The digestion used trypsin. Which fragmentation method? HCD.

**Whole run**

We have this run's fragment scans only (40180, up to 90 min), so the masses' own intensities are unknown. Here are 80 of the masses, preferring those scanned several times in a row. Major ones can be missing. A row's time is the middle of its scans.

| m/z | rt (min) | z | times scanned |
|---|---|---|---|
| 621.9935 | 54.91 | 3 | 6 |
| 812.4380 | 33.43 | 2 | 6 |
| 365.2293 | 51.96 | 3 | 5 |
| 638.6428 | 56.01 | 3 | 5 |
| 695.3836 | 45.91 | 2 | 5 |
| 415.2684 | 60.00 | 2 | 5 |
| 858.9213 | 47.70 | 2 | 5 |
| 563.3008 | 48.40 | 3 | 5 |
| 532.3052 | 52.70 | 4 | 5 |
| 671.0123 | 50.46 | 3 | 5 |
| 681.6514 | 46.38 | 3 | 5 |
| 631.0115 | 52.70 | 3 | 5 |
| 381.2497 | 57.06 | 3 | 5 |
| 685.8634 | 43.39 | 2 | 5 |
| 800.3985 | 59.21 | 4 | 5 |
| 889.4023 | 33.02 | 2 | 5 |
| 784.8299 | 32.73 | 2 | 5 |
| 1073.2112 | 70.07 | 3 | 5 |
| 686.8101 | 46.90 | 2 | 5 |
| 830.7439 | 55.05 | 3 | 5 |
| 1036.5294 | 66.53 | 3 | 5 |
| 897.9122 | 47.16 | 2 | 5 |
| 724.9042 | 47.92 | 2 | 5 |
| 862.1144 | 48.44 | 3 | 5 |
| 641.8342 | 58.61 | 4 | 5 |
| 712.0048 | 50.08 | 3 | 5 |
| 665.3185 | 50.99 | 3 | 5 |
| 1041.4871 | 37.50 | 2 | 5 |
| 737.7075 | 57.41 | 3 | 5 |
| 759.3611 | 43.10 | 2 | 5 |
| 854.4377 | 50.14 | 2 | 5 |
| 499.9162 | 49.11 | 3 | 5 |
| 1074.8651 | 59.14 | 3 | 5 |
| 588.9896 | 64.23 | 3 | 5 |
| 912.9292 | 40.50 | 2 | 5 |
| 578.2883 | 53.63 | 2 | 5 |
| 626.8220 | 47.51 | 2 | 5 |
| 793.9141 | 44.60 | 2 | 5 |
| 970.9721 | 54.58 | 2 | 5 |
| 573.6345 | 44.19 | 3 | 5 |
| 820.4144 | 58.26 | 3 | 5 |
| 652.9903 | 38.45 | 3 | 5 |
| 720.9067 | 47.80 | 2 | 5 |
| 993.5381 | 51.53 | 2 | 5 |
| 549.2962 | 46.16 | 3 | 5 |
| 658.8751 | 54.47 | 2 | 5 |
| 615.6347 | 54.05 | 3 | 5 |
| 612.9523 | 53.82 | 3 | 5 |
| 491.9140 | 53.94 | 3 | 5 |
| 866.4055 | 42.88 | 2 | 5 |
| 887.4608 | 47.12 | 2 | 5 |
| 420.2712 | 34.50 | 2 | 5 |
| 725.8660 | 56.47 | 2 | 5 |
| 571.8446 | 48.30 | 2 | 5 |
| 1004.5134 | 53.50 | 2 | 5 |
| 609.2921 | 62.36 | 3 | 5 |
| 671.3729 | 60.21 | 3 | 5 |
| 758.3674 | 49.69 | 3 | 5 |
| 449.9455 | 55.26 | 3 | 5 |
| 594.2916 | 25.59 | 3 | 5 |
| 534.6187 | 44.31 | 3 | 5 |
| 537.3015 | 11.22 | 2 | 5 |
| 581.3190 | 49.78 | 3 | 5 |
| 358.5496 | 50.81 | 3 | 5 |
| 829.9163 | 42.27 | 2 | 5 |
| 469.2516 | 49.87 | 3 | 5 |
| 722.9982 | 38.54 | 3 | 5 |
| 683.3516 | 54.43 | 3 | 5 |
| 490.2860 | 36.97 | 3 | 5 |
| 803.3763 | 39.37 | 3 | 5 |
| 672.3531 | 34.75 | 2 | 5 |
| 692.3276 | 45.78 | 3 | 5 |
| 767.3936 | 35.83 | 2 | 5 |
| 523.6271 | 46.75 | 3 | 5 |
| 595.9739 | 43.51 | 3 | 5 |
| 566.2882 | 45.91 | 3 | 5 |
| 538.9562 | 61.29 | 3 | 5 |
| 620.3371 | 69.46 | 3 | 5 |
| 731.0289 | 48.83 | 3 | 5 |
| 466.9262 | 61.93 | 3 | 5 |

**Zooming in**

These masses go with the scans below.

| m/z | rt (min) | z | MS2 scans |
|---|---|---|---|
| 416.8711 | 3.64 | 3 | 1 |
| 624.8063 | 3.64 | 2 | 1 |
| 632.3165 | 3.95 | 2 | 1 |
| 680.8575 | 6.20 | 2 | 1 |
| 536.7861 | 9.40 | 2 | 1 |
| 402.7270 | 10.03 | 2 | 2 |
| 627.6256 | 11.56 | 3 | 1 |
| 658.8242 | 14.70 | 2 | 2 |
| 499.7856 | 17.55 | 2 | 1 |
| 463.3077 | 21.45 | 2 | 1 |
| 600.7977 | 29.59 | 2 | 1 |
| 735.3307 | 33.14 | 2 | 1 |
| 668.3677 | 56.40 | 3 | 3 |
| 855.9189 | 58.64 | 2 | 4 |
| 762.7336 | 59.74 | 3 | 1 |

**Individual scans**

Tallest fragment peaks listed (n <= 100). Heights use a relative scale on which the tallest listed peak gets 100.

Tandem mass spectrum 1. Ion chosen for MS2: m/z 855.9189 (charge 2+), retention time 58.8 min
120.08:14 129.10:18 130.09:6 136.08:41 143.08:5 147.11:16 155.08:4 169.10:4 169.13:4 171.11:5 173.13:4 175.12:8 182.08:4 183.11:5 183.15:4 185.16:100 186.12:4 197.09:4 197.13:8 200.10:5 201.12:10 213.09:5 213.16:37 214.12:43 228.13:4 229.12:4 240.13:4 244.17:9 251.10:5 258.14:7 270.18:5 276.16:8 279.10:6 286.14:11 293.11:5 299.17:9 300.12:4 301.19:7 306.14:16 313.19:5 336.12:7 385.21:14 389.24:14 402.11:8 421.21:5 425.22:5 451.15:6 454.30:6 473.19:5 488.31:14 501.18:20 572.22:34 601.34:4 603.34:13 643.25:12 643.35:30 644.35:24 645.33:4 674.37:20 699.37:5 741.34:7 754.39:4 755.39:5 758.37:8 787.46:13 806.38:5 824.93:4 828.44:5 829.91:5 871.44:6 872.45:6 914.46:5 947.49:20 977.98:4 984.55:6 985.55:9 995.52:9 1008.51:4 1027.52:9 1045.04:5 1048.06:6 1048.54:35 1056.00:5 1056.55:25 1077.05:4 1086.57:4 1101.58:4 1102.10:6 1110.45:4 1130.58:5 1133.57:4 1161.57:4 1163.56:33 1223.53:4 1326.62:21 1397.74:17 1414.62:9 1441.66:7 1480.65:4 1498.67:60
Identified fragments:
  185.16 a_2+
  1498.67 y_13+
  136.08 imm. Y
  213.16 b_2+
  1048.54 y_9+
  1163.56 y_10+
  1326.62 y_11+
  947.49 y_8+
  674.37 y_6+
  129.10 y_1-H2O+
  147.11 y_1+
  385.21 b_4+
  488.31 y_4+
  389.24 y_3+
  787.46 y_7+
  603.34 y_5+
  286.14 int. IGD
  276.16 y_2+
  258.14 y_2-H2O+
  741.34 y_13-NH3++
  1441.66 y_12+
  336.12 int. GDY
  279.10 int. DY
  130.09 y_1-NH3+
  451.15 int. GDYD
  806.38 y_14++
  171.11 int. IG
  251.10 int. DY-CO
  270.18 b_3+
  1223.53 b_11+
Sequence: VIGDYDTC[Carbamidomethyl]LADVLEK (99%)

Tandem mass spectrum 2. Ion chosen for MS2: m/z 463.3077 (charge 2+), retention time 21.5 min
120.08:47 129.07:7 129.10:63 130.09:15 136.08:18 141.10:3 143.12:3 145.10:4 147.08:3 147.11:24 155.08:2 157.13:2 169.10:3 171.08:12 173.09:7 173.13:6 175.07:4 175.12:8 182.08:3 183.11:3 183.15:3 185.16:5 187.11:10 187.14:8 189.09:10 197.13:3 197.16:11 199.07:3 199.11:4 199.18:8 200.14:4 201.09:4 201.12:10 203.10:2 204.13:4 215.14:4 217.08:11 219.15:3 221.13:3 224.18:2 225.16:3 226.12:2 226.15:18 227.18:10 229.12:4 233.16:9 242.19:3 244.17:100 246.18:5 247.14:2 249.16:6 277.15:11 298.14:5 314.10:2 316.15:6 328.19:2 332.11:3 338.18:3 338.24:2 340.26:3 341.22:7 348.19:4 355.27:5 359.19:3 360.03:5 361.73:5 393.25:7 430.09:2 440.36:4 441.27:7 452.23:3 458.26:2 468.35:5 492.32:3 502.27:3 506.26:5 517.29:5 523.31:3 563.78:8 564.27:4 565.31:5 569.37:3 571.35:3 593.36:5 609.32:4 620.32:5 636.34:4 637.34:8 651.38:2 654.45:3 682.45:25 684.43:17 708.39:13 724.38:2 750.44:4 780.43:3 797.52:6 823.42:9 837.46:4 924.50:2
Identified fragments:
  244.17 y_2+
  129.10 y_1-H2O+
  682.45 b_6+
  147.11 y_1+
  226.15 y_2-H2O+
  684.43 y_6+
  130.09 y_1-NH3+
  441.27 int. LIVD
  797.52 y_7+
  468.35 b_4+
  355.27 b_3+
  440.36 a_4+
  242.19 b_2+
  571.35 y_5+
  359.19 y_3+
  340.26 int. ILI
  654.45 a_6+
  225.16 b_2-NH3+
  338.24 b_3-NH3+
  328.19 int. IVD
  458.26 y_4+
  224.18 b_2-H2O+
Sequence: KILIVDPK (99%)

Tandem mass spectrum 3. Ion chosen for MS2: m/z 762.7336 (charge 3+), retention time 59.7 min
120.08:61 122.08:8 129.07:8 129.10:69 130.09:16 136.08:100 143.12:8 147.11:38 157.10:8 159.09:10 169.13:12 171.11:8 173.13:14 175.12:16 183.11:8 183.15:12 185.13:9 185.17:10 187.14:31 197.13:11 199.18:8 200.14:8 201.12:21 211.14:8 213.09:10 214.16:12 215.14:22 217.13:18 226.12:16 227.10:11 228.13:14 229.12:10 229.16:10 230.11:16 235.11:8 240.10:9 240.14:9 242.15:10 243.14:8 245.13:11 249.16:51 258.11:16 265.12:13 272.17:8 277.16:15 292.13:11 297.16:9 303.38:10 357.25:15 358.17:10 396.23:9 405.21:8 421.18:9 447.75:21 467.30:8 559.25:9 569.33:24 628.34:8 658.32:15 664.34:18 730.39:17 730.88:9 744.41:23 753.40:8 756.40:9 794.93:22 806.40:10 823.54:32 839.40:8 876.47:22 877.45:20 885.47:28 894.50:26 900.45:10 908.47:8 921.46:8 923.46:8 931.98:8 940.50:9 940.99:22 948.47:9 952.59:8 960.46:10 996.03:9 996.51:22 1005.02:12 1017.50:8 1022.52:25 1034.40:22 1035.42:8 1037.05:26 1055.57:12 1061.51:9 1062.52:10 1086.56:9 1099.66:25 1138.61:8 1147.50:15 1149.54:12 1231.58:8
Identified fragments:
  136.08 imm. Y
  129.10 y_1-H2O+
  120.08 imm. F
  249.16 a_2+
  147.11 y_1+
  823.54 y_7+
  1099.66 y_9+
  744.41 y_13++
  876.47 y_15++
  794.93 y_14++
  996.51 y_17-NH3++
  940.99 y_16++
  130.09 y_1-NH3+
  357.25 y_3+
  277.16 b_2+
  1005.02 y_17++
  421.18 int. YQE
  996.03 y_17-H2O++
  1086.56 y_18++
  1061.51 b_18-NH3++
  756.40 precursor-H2O+++
  467.30 y_4-H2O+
  952.59 y_8+
  405.21 b_3+
  931.98 y_16-H2O++
Sequence: LYQEYTSDSVFEPLKQPIK via the M+1 peak (99%)

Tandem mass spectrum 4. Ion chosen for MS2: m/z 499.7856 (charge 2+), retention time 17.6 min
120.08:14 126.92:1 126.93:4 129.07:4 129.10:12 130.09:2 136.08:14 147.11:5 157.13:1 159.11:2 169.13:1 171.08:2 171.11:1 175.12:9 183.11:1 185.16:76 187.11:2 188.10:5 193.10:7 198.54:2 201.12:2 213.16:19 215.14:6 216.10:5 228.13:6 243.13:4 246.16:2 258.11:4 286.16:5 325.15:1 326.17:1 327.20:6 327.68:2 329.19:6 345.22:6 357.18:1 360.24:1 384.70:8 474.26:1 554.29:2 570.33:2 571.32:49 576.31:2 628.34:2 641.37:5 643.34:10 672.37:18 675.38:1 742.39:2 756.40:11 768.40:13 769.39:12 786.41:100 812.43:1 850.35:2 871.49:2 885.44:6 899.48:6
Identified fragments:
  786.41 y_7+
  185.16 a_2+
  571.32 y_5+
  213.16 b_2+
  672.37 y_6+
  768.40 y_7-H2O+
  769.39 y_7-NH3+
  175.12 y_1+
  384.70 y_7-H2O++
  228.13 int. IN
  327.20 b_3+
  345.22 y_3+
  899.48 y_8+
  216.10 int. NT
  286.16 y_5++
  188.10 int. NT-CO
  327.68 y_6-H2O++
  246.16 y_2+
  554.29 y_5-NH3+
  474.26 y_4+
  326.17 int. PEV
  171.11 int. VA
Sequence: VINTPEVAR (99%)

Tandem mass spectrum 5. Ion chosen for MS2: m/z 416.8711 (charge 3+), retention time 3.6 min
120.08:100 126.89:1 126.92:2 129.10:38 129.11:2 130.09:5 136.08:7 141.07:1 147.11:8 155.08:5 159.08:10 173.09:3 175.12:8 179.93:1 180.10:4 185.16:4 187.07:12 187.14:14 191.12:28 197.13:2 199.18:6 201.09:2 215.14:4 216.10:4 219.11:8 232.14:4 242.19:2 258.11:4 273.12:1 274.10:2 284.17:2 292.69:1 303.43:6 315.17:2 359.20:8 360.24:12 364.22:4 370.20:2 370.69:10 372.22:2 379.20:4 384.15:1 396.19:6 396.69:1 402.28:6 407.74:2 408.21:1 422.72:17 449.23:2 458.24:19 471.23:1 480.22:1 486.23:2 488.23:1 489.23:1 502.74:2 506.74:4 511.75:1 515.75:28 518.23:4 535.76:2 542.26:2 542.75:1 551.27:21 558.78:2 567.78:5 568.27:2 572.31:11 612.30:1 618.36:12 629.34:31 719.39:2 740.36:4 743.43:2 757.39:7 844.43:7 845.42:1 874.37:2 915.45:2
Identified fragments:
  120.08 imm. F
  629.34 y_6+
  191.12 a_2+
  515.75 y_10++
  551.27 y_11++
  458.24 y_9++
  422.72 y_8++
  360.24 y_3+
  187.07 int. AD
  572.31 y_5+
  159.08 int. AS
  370.69 y_7-NH3++
  219.11 b_2+
  175.12 y_1+
  844.43 y_8+
  155.08 int. GP
  232.14 y_2+
  216.10 int. SQ
  379.20 y_7++
  258.11 int. ADA
  370.20 y_7-H2O++
  315.17 y_6++
  129.11 imm. R
  449.23 y_9-H2O++
  542.26 y_11-H2O++
  542.75 y_11-NH3++
  141.07 int. AS-H2O
  273.12 int. SQG
Sequence: FADASQGPDKGR (99%)

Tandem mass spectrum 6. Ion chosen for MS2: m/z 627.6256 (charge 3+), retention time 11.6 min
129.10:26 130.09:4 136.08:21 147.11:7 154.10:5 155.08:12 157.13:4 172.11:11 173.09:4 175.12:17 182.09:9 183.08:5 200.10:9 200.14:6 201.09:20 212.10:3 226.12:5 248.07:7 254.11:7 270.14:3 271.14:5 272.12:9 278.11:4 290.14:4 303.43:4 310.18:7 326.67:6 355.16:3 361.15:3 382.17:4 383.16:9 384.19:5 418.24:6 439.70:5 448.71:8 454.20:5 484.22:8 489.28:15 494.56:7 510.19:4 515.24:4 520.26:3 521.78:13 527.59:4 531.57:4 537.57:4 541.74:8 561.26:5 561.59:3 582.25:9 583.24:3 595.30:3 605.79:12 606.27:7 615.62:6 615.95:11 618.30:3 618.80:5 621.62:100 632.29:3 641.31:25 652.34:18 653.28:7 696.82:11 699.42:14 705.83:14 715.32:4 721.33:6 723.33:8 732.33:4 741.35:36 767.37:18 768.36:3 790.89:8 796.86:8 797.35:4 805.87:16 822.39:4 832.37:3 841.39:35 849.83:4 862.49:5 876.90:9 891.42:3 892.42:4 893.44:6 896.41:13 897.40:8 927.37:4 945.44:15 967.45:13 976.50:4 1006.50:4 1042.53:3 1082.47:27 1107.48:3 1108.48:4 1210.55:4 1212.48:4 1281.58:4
Identified fragments:
  621.62 precursor-H2O+++
  741.35 y_13++
  841.39 y_15++
  1082.47 y_9+
  641.31 y_11++
  136.08 imm. Y
  201.09 int. AE
  652.34 y_5+
  767.37 y_6+
  175.12 y_1+
  805.87 y_14++
  489.28 y_4+
  705.83 y_12++
  967.45 y_8+
  896.41 y_7+
  605.79 y_10++
  172.11 a_2+
  696.82 y_12-H2O++
  876.90 y_16++
  582.25 b_6-H2O+
  272.12 int. AAE
  182.09 b_2-H2O+
  383.16 b_4-NH3+
  200.10 b_2+
  484.22 y_8++
  448.71 y_7++
  541.74 y_9++
  796.86 y_14-H2O++
  897.40 b_9-NH3+
  254.11 b_3-NH3+
  326.67 y_5++
  200.14 int. AK
  418.24 y_3+
  183.08 b_2-NH3+
  561.26 y_15+++
  271.14 b_3+
  454.20 b_5-NH3+
  439.70 y_7-H2O++
  382.17 b_4-H2O+
  290.14 y_2+
  797.35 y_14-NH3++
  173.09 int. AE-CO
  583.24 b_6-NH3+
  832.37 y_15-H2O++
Sequence: QAAEAEAKDAEDYAKDR (99%)

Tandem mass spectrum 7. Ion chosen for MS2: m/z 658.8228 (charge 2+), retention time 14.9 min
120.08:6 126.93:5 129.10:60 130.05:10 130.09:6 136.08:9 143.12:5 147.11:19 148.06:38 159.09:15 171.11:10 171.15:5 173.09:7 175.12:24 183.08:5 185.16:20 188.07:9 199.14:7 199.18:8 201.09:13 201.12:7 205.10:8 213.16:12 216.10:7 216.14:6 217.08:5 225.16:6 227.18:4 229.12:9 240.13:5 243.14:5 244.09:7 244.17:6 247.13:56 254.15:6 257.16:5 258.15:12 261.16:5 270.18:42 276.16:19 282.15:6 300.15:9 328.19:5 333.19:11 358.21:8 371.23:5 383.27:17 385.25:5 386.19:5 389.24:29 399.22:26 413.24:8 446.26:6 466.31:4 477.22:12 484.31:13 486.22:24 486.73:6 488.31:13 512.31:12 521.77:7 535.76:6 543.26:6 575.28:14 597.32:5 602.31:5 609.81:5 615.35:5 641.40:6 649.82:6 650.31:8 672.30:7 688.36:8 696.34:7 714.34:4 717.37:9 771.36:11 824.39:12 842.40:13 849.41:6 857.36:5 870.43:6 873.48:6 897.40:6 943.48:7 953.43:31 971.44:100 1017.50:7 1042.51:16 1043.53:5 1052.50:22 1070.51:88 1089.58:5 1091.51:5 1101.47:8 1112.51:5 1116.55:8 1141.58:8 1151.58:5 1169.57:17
Identified fragments:
  971.44 b_8+
  1070.51 b_9+
  247.13 y_2+
  148.06 y_1+
  953.43 b_8-H2O+
  486.22 b_8++
  1052.50 b_9-H2O+
  1169.57 b_10+
  1042.51 a_9+
  842.40 b_7+
  201.09 b_2+
  824.39 b_7-H2O+
  477.22 b_8-H2O++
  171.11 int. AV
  130.05 y_1-H2O+
  300.15 b_3+
  229.12 y_2-H2O+
  650.31 precursor-NH3++
  1141.58 a_10+
  1116.55 y_9+
  173.09 a_2+
  199.14 int. VV
  696.34 b_6-H2O+
  535.76 b_9++
  282.15 b_3-H2O+
  870.43 y_7-H2O+
  183.08 b_2-H2O+
  328.19 y_3-H2O+
  143.12 int. AV-CO
  171.15 int. VV-CO
  1151.58 b_10-H2O+
  714.34 b_6+
Sequence: EAVEREQEVVE (99%)

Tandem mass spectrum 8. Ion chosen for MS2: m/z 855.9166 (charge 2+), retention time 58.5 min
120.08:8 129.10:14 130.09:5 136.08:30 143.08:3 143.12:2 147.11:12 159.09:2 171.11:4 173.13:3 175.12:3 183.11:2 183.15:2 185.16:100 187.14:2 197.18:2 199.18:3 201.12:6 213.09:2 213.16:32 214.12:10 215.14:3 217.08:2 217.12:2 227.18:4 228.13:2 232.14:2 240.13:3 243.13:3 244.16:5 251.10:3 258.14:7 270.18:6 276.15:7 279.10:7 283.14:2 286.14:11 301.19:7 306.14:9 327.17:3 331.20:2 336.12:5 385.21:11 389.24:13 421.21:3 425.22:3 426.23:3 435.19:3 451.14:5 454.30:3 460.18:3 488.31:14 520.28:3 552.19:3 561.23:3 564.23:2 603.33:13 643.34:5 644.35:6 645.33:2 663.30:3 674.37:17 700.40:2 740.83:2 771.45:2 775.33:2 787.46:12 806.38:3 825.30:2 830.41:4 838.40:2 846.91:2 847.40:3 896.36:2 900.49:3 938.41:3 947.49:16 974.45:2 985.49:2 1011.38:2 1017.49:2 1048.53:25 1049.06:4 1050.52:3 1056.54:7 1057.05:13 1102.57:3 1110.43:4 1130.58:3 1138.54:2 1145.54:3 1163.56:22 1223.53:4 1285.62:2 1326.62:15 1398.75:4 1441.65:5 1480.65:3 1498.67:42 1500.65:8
Same precursor as scan 1 and at about the same time. Recurring here: that scan's y_7+, y_8+, y_9+, y_10+, y_11+, y_12+, y_13+ and y_14++.
Identified fragments:
  185.16 a_2+
  1498.67 y_13+
  213.16 b_2+
  136.08 imm. Y
  1048.53 y_9+
  1163.56 y_10+
  674.37 y_6+
  947.49 y_8+
  1326.62 y_11+
  488.31 y_4+
  129.10 y_1-H2O+
  389.24 y_3+
  603.33 y_5+
  787.46 y_7+
  147.11 y_1+
  385.21 b_4+
  286.14 int. IGD
  258.14 y_2-H2O+
  276.15 y_2+
  279.10 int. DY
  270.18 b_3+
  130.09 y_1-NH3+
  451.14 int. GDYD
  1441.65 y_12+
  336.12 int. GDY
  171.11 int. IG
  1223.53 b_11+
  1145.54 y_10-H2O+
  1480.65 y_13-H2O+
  251.10 int. DY-CO
  806.38 y_14++
  847.40 precursor-NH3++
  460.18 int. C[Carbamidomethyl]LAD
  243.13 int. LE
  215.14 int. LE-CO
  663.30 b_6+
  217.08 int. DT
  846.91 precursor-H2O++
  740.83 y_13-H2O++
  143.12 int. IG-CO
Sequence: VIGDYDTC[Carbamidomethyl]LADVLEK (99%)

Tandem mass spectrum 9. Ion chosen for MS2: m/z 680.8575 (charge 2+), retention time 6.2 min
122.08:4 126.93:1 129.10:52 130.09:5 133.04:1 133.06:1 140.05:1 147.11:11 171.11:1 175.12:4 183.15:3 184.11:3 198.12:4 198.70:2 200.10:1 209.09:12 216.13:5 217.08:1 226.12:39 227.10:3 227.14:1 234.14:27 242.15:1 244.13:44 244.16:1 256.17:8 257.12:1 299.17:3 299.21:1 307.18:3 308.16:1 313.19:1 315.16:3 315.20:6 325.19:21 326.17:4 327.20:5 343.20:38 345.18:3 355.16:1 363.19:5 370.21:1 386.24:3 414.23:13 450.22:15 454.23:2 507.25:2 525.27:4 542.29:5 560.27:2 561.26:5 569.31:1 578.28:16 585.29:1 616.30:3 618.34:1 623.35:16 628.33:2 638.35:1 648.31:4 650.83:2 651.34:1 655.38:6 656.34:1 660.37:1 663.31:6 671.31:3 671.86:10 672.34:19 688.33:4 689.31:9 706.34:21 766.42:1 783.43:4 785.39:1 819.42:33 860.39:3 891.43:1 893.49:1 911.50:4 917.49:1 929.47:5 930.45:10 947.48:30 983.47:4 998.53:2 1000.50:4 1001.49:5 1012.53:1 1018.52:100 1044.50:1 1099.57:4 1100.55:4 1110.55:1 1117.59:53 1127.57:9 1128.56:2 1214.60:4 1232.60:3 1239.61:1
Identified fragments:
  1018.52 y_9+
  1117.59 y_10+
  129.10 y_1-H2O+
  244.13 b_2+
  226.12 b_2-H2O+
  343.20 b_3+
  819.42 y_7+
  947.48 y_8+
  234.14 y_2+
  706.34 y_6+
  325.19 b_3-H2O+
  672.34 precursor-NH3++
  623.35 y_11++
  578.28 y_5+
  450.22 y_4+
  414.23 b_4+
  147.11 y_1+
  930.45 y_8-NH3+
  689.31 y_6-NH3+
  1127.57 b_10+
  315.20 a_3+
  655.38 b_6+
  929.47 y_8-H2O+
  561.26 y_5-NH3+
  542.29 b_5+
  363.19 y_3+
  1001.49 y_9-NH3+
  130.09 y_1-NH3+
  216.13 a_2+
  911.50 b_8+
  783.43 b_7+
  326.17 b_3-NH3+
  688.33 y_6-H2O+
  1000.50 y_9-H2O+
  1099.57 y_10-H2O+
  1100.55 y_10-NH3+
  525.27 b_5-NH3+
  1214.60 b_11+
  299.17 int. VAQ
  345.18 y_3-H2O+
  227.10 b_2-NH3+
  386.24 a_4+
  560.27 y_5-H2O+
  998.53 b_9+
  200.10 int. AQ
  299.21 int. KVA
  893.49 b_8-H2O+
  242.15 int. QL
  313.19 int. AQL
  171.11 int. VA
  257.12 int. QQ
  217.08 int. SE
  638.35 b_6-NH3+
  370.21 int. QLQ
Sequence: DKVAQLQQSESK (99%)

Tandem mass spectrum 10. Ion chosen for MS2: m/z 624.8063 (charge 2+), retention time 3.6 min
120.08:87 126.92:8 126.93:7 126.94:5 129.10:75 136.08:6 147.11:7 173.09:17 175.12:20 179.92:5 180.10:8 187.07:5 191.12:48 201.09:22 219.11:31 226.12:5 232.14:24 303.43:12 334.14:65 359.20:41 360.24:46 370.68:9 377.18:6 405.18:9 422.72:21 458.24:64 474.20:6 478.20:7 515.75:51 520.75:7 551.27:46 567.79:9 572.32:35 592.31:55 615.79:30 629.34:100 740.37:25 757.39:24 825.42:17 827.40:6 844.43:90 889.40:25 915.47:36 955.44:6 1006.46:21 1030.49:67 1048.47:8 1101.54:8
The same neutral mass as scan 5, in a different charge state and at about the same time. Shared peaks include scan 5's y_3+, y_5+, y_6+, y_8+, y_8++, y_9++, y_10++ and y_11++.
Identified fragments:
  629.34 y_6+
  844.43 y_8+
  120.08 imm. F
  1030.49 y_10+
  334.14 b_3+
  458.24 y_9++
  515.75 y_10++
  191.12 a_2+
  551.27 y_11++
  360.24 y_3+
  915.47 y_9+
  572.32 y_5+
  219.11 b_2+
  615.79 precursor-H2O++
  740.37 y_7-NH3+
  757.39 y_7+
  232.14 y_2+
  422.72 y_8++
  175.12 y_1+
  405.18 b_4+
  370.68 y_7-NH3++
  474.20 b_5-H2O+
  377.18 a_4+
  827.40 y_8-NH3+
  187.07 int. AD
Sequence: FADASQGPDKGR (90%)

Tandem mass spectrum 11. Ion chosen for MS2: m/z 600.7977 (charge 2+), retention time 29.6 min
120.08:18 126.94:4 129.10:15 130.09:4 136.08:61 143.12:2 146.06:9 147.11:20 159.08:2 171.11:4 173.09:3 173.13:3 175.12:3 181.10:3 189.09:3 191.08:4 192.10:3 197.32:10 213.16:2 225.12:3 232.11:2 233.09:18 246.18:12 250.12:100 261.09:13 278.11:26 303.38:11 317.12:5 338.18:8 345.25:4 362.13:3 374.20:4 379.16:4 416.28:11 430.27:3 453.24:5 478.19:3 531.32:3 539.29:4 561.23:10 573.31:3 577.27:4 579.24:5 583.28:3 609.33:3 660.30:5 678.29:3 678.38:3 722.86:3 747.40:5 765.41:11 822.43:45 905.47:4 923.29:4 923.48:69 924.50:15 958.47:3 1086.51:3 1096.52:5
Identified fragments:
  250.12 a_2+
  923.48 y_9+
  136.08 imm. Y
  822.43 y_8+
  278.11 b_2+
  147.11 y_1+
  120.08 imm. F
  129.10 y_1-H2O+
  261.09 b_2-NH3+
  246.18 y_2+
  416.28 y_4+
  765.41 y_7+
  747.40 y_7-H2O+
  453.24 y_9-H2O++
  130.09 y_1-NH3+
  379.16 b_3+
  345.25 y_3+
  171.11 int. AV
  905.47 y_9-H2O+
  374.20 y_7-H2O++
  678.38 y_6+
  362.13 b_3-NH3+
  531.32 y_5+
  159.08 int. TG
  143.12 int. AV-CO
Sequence: NYTGSFDAVVK (99%)

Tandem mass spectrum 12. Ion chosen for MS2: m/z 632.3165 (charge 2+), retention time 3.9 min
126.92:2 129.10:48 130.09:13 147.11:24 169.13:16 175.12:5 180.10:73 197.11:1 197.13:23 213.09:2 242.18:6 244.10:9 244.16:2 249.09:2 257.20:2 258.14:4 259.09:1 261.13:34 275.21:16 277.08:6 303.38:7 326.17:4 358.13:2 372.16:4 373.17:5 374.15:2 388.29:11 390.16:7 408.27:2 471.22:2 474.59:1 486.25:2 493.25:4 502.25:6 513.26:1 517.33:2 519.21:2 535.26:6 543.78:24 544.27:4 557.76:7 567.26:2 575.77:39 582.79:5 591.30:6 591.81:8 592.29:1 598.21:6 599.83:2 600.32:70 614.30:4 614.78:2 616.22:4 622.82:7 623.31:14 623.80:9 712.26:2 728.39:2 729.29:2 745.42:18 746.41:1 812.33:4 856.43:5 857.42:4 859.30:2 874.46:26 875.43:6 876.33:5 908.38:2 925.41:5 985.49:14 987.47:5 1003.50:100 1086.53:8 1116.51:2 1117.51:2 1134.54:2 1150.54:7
Identified fragments:
  1003.50 y_8+
  600.32 precursor-CH4SO++
  129.10 y_1-H2O+
  575.77 y_9++
  261.13 b_2+
  874.46 y_7+
  543.78 y_9-CH4SO++
  147.11 y_1+
  197.13 b_2-CH4SO+
  745.42 y_6+
  275.21 y_2+
  623.31 precursor-H2O++
  985.49 y_8-H2O+
  130.09 y_1-NH3+
  388.29 y_3+
  623.80 precursor-NH3++
  1150.54 y_9+
  390.16 b_3+
  277.08 int. M[Oxidation]E
  502.25 y_8++
  242.18 int. LK
  876.33 b_7+
  616.22 b_5-NH3+
  493.25 y_8-H2O++
  372.16 b_3-H2O+
  326.17 b_3-CH4SO+
  857.42 y_7-NH3+
  859.30 b_7-NH3+
  1117.51 b_9+
  257.20 y_2-H2O+
  729.29 b_6-H2O+
  567.26 y_9-NH3++
  517.33 y_4+
  471.22 int. NNEL
  728.39 y_6-NH3+
  249.09 int. M[Oxidation]E-CO
  519.21 b_4+
  358.13 int. ENN
  259.09 int. EE
Sequence: LM[Oxidation]EENNELKK (99%)

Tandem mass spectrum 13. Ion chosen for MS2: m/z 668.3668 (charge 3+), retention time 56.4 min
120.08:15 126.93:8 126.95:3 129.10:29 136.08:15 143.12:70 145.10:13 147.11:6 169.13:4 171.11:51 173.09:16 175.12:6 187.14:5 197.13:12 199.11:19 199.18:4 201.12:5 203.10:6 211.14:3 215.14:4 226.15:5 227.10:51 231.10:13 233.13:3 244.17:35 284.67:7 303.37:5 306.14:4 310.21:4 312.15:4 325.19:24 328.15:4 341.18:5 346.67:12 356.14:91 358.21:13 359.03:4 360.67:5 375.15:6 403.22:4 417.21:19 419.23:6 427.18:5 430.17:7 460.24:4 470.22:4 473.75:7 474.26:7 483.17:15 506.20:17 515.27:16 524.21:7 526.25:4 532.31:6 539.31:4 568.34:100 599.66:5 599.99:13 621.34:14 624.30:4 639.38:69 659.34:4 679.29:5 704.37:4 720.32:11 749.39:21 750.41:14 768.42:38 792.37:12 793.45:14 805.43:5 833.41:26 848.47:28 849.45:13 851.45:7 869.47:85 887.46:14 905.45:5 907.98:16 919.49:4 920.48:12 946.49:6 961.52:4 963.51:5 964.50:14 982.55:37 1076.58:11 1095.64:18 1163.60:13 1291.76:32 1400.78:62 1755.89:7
Identified fragments:
  143.12 a_2+
  171.11 b_2+
  129.10 y_1-H2O+
  833.41 y_7+
  417.21 y_7++
  907.98 y_15-NH3++
  793.45 y_13++
  473.75 y_8++
  946.49 y_8+
  147.11 y_1+
  187.14 y_3++
  704.37 y_6+
  919.49 b_16-H2O++
Sequence: AVMDELKRIIEDSEILK via the M+1 peak (40%)

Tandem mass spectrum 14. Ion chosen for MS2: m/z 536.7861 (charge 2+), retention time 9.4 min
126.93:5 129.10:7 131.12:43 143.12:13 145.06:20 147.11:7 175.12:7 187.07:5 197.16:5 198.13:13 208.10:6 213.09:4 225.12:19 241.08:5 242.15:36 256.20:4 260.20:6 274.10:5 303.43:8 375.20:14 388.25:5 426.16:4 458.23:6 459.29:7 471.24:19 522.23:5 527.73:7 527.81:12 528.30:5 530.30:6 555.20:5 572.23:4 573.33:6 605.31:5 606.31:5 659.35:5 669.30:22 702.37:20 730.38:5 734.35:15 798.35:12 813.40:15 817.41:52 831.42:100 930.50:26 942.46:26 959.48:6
Identified fragments:
  831.42 y_7+
  242.15 b_2+
  942.46 y_8-NH3+
  702.37 y_6+
  471.24 y_8-H2O++
  225.12 b_2-NH3+
  813.40 y_7-H2O+
  147.11 y_1+
  129.10 y_1-H2O+
  459.29 y_4+
  959.48 y_8+
  573.33 y_5+
  260.20 y_2+
  388.25 y_3+
Sequence: LQEENAQLK (99%)
Likely co-fragmented peptide: SGEEFM[Oxidation]AER/2 at m/z 536.22, with b_2+ 145.06, y_1+ 175.12, b_3+ 274.10, y_3+ 375.20, y_4+ 522.23, y_5+ 669.30, y_6+ 798.35

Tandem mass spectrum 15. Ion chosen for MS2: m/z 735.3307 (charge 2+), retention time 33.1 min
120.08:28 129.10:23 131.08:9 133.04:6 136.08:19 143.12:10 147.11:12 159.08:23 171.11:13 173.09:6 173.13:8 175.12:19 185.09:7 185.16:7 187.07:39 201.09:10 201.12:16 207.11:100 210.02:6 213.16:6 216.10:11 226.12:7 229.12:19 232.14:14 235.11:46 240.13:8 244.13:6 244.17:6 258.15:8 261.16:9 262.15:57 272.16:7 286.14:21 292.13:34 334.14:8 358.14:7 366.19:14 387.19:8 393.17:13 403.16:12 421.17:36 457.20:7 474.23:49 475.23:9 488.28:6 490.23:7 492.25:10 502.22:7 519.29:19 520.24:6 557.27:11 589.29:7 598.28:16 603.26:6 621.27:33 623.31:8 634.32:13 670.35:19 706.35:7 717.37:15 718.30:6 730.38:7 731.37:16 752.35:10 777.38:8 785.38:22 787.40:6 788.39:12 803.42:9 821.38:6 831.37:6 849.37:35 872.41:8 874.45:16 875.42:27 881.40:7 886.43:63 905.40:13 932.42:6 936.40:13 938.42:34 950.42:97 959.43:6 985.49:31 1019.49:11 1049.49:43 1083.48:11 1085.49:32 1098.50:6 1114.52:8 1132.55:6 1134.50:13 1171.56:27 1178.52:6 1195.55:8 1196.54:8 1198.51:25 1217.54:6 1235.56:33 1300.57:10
Identified fragments:
  207.11 a_2+
  950.42 y_8+
  886.43 y_8-CH4SO+
  262.15 y_2+
  474.23 y_4+
  235.11 b_2+
  1049.49 y_9+
  187.07 int. GE
  421.17 b_4+
  849.37 y_7+
  292.13 b_3+
  621.27 y_5+
  1235.56 y_11+
  985.49 y_9-CH4SO+
  120.08 imm. F
  1171.56 y_11-CH4SO+
  159.08 int. GE-CO
  785.38 y_7-CH4SO+
  286.14 int. GEV
  229.12 int. EV
  670.35 y_6-CH4SO+
  175.12 y_1+
  201.12 int. VT
  393.17 a_4+
  403.16 b_4-H2O+
  557.27 y_5-CH4SO+
  492.25 a_5+
  173.13 int. VT-CO
  387.19 int. GEVT
  334.14 int. FGE
  457.20 y_4-NH3+
  502.22 b_5-H2O+
  520.24 b_5+
  1217.54 y_11-H2O+
  718.30 b_7-H2O+
  831.37 y_7-H2O+
  932.42 y_8-H2O+
Sequence: SFGEVTDIM[Oxidation]PDSR (99%)

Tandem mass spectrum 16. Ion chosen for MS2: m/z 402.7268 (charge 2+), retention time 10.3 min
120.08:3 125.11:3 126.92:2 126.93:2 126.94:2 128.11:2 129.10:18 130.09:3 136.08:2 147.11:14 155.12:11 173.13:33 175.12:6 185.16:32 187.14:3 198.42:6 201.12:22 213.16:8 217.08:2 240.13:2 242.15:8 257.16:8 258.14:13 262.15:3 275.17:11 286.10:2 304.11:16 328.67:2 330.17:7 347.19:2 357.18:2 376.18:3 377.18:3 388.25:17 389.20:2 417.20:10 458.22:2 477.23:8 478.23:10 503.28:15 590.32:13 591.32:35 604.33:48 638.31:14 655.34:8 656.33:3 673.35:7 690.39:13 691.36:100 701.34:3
Identified fragments:
  691.36 y_6+
  604.33 y_5+
  173.13 a_2+
  201.12 b_2+
  129.10 y_1-H2O+
  388.25 y_3+
  304.11 int. SES
  147.11 y_1+
  258.14 y_2-NH3+
  275.17 y_2+
  417.20 b_4+
  257.16 y_2-H2O+
  242.15 int. LQ
  330.17 b_3+
  673.35 y_6-H2O+
  130.09 y_1-NH3+
  217.08 int. SE
  458.22 int. ESLQ
  389.20 a_4+
  286.10 int. SES-H2O
Sequence: LSESLQK (98%)

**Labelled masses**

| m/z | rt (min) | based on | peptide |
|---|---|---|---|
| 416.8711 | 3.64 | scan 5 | FADASQGPDKGR |
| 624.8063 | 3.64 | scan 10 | FADASQGPDKGR |
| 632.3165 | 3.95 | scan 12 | LM[Oxidation]EENNELKK |
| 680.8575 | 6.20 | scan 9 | DKVAQLQQSESK |
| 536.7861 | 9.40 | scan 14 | LQEENAQLK |
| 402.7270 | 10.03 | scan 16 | LSESLQK |
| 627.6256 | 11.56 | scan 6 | QAAEAEAKDAEDYAKDR |
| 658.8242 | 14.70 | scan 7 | EAVEREQEVVE |
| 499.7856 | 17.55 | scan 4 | VINTPEVAR |
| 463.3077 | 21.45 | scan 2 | KILIVDPK |
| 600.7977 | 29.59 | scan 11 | NYTGSFDAVVK |
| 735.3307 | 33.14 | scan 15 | SFGEVTDIM[Oxidation]PDSR |
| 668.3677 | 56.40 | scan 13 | AVMDELKRIIEDSEILK via the M+1 peak (only a guess) |
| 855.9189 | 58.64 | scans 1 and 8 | VIGDYDTC[Carbamidomethyl]LADVLEK |
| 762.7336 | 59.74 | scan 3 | LYQEYTSDSVFEPLKQPIK via the M+1 peak |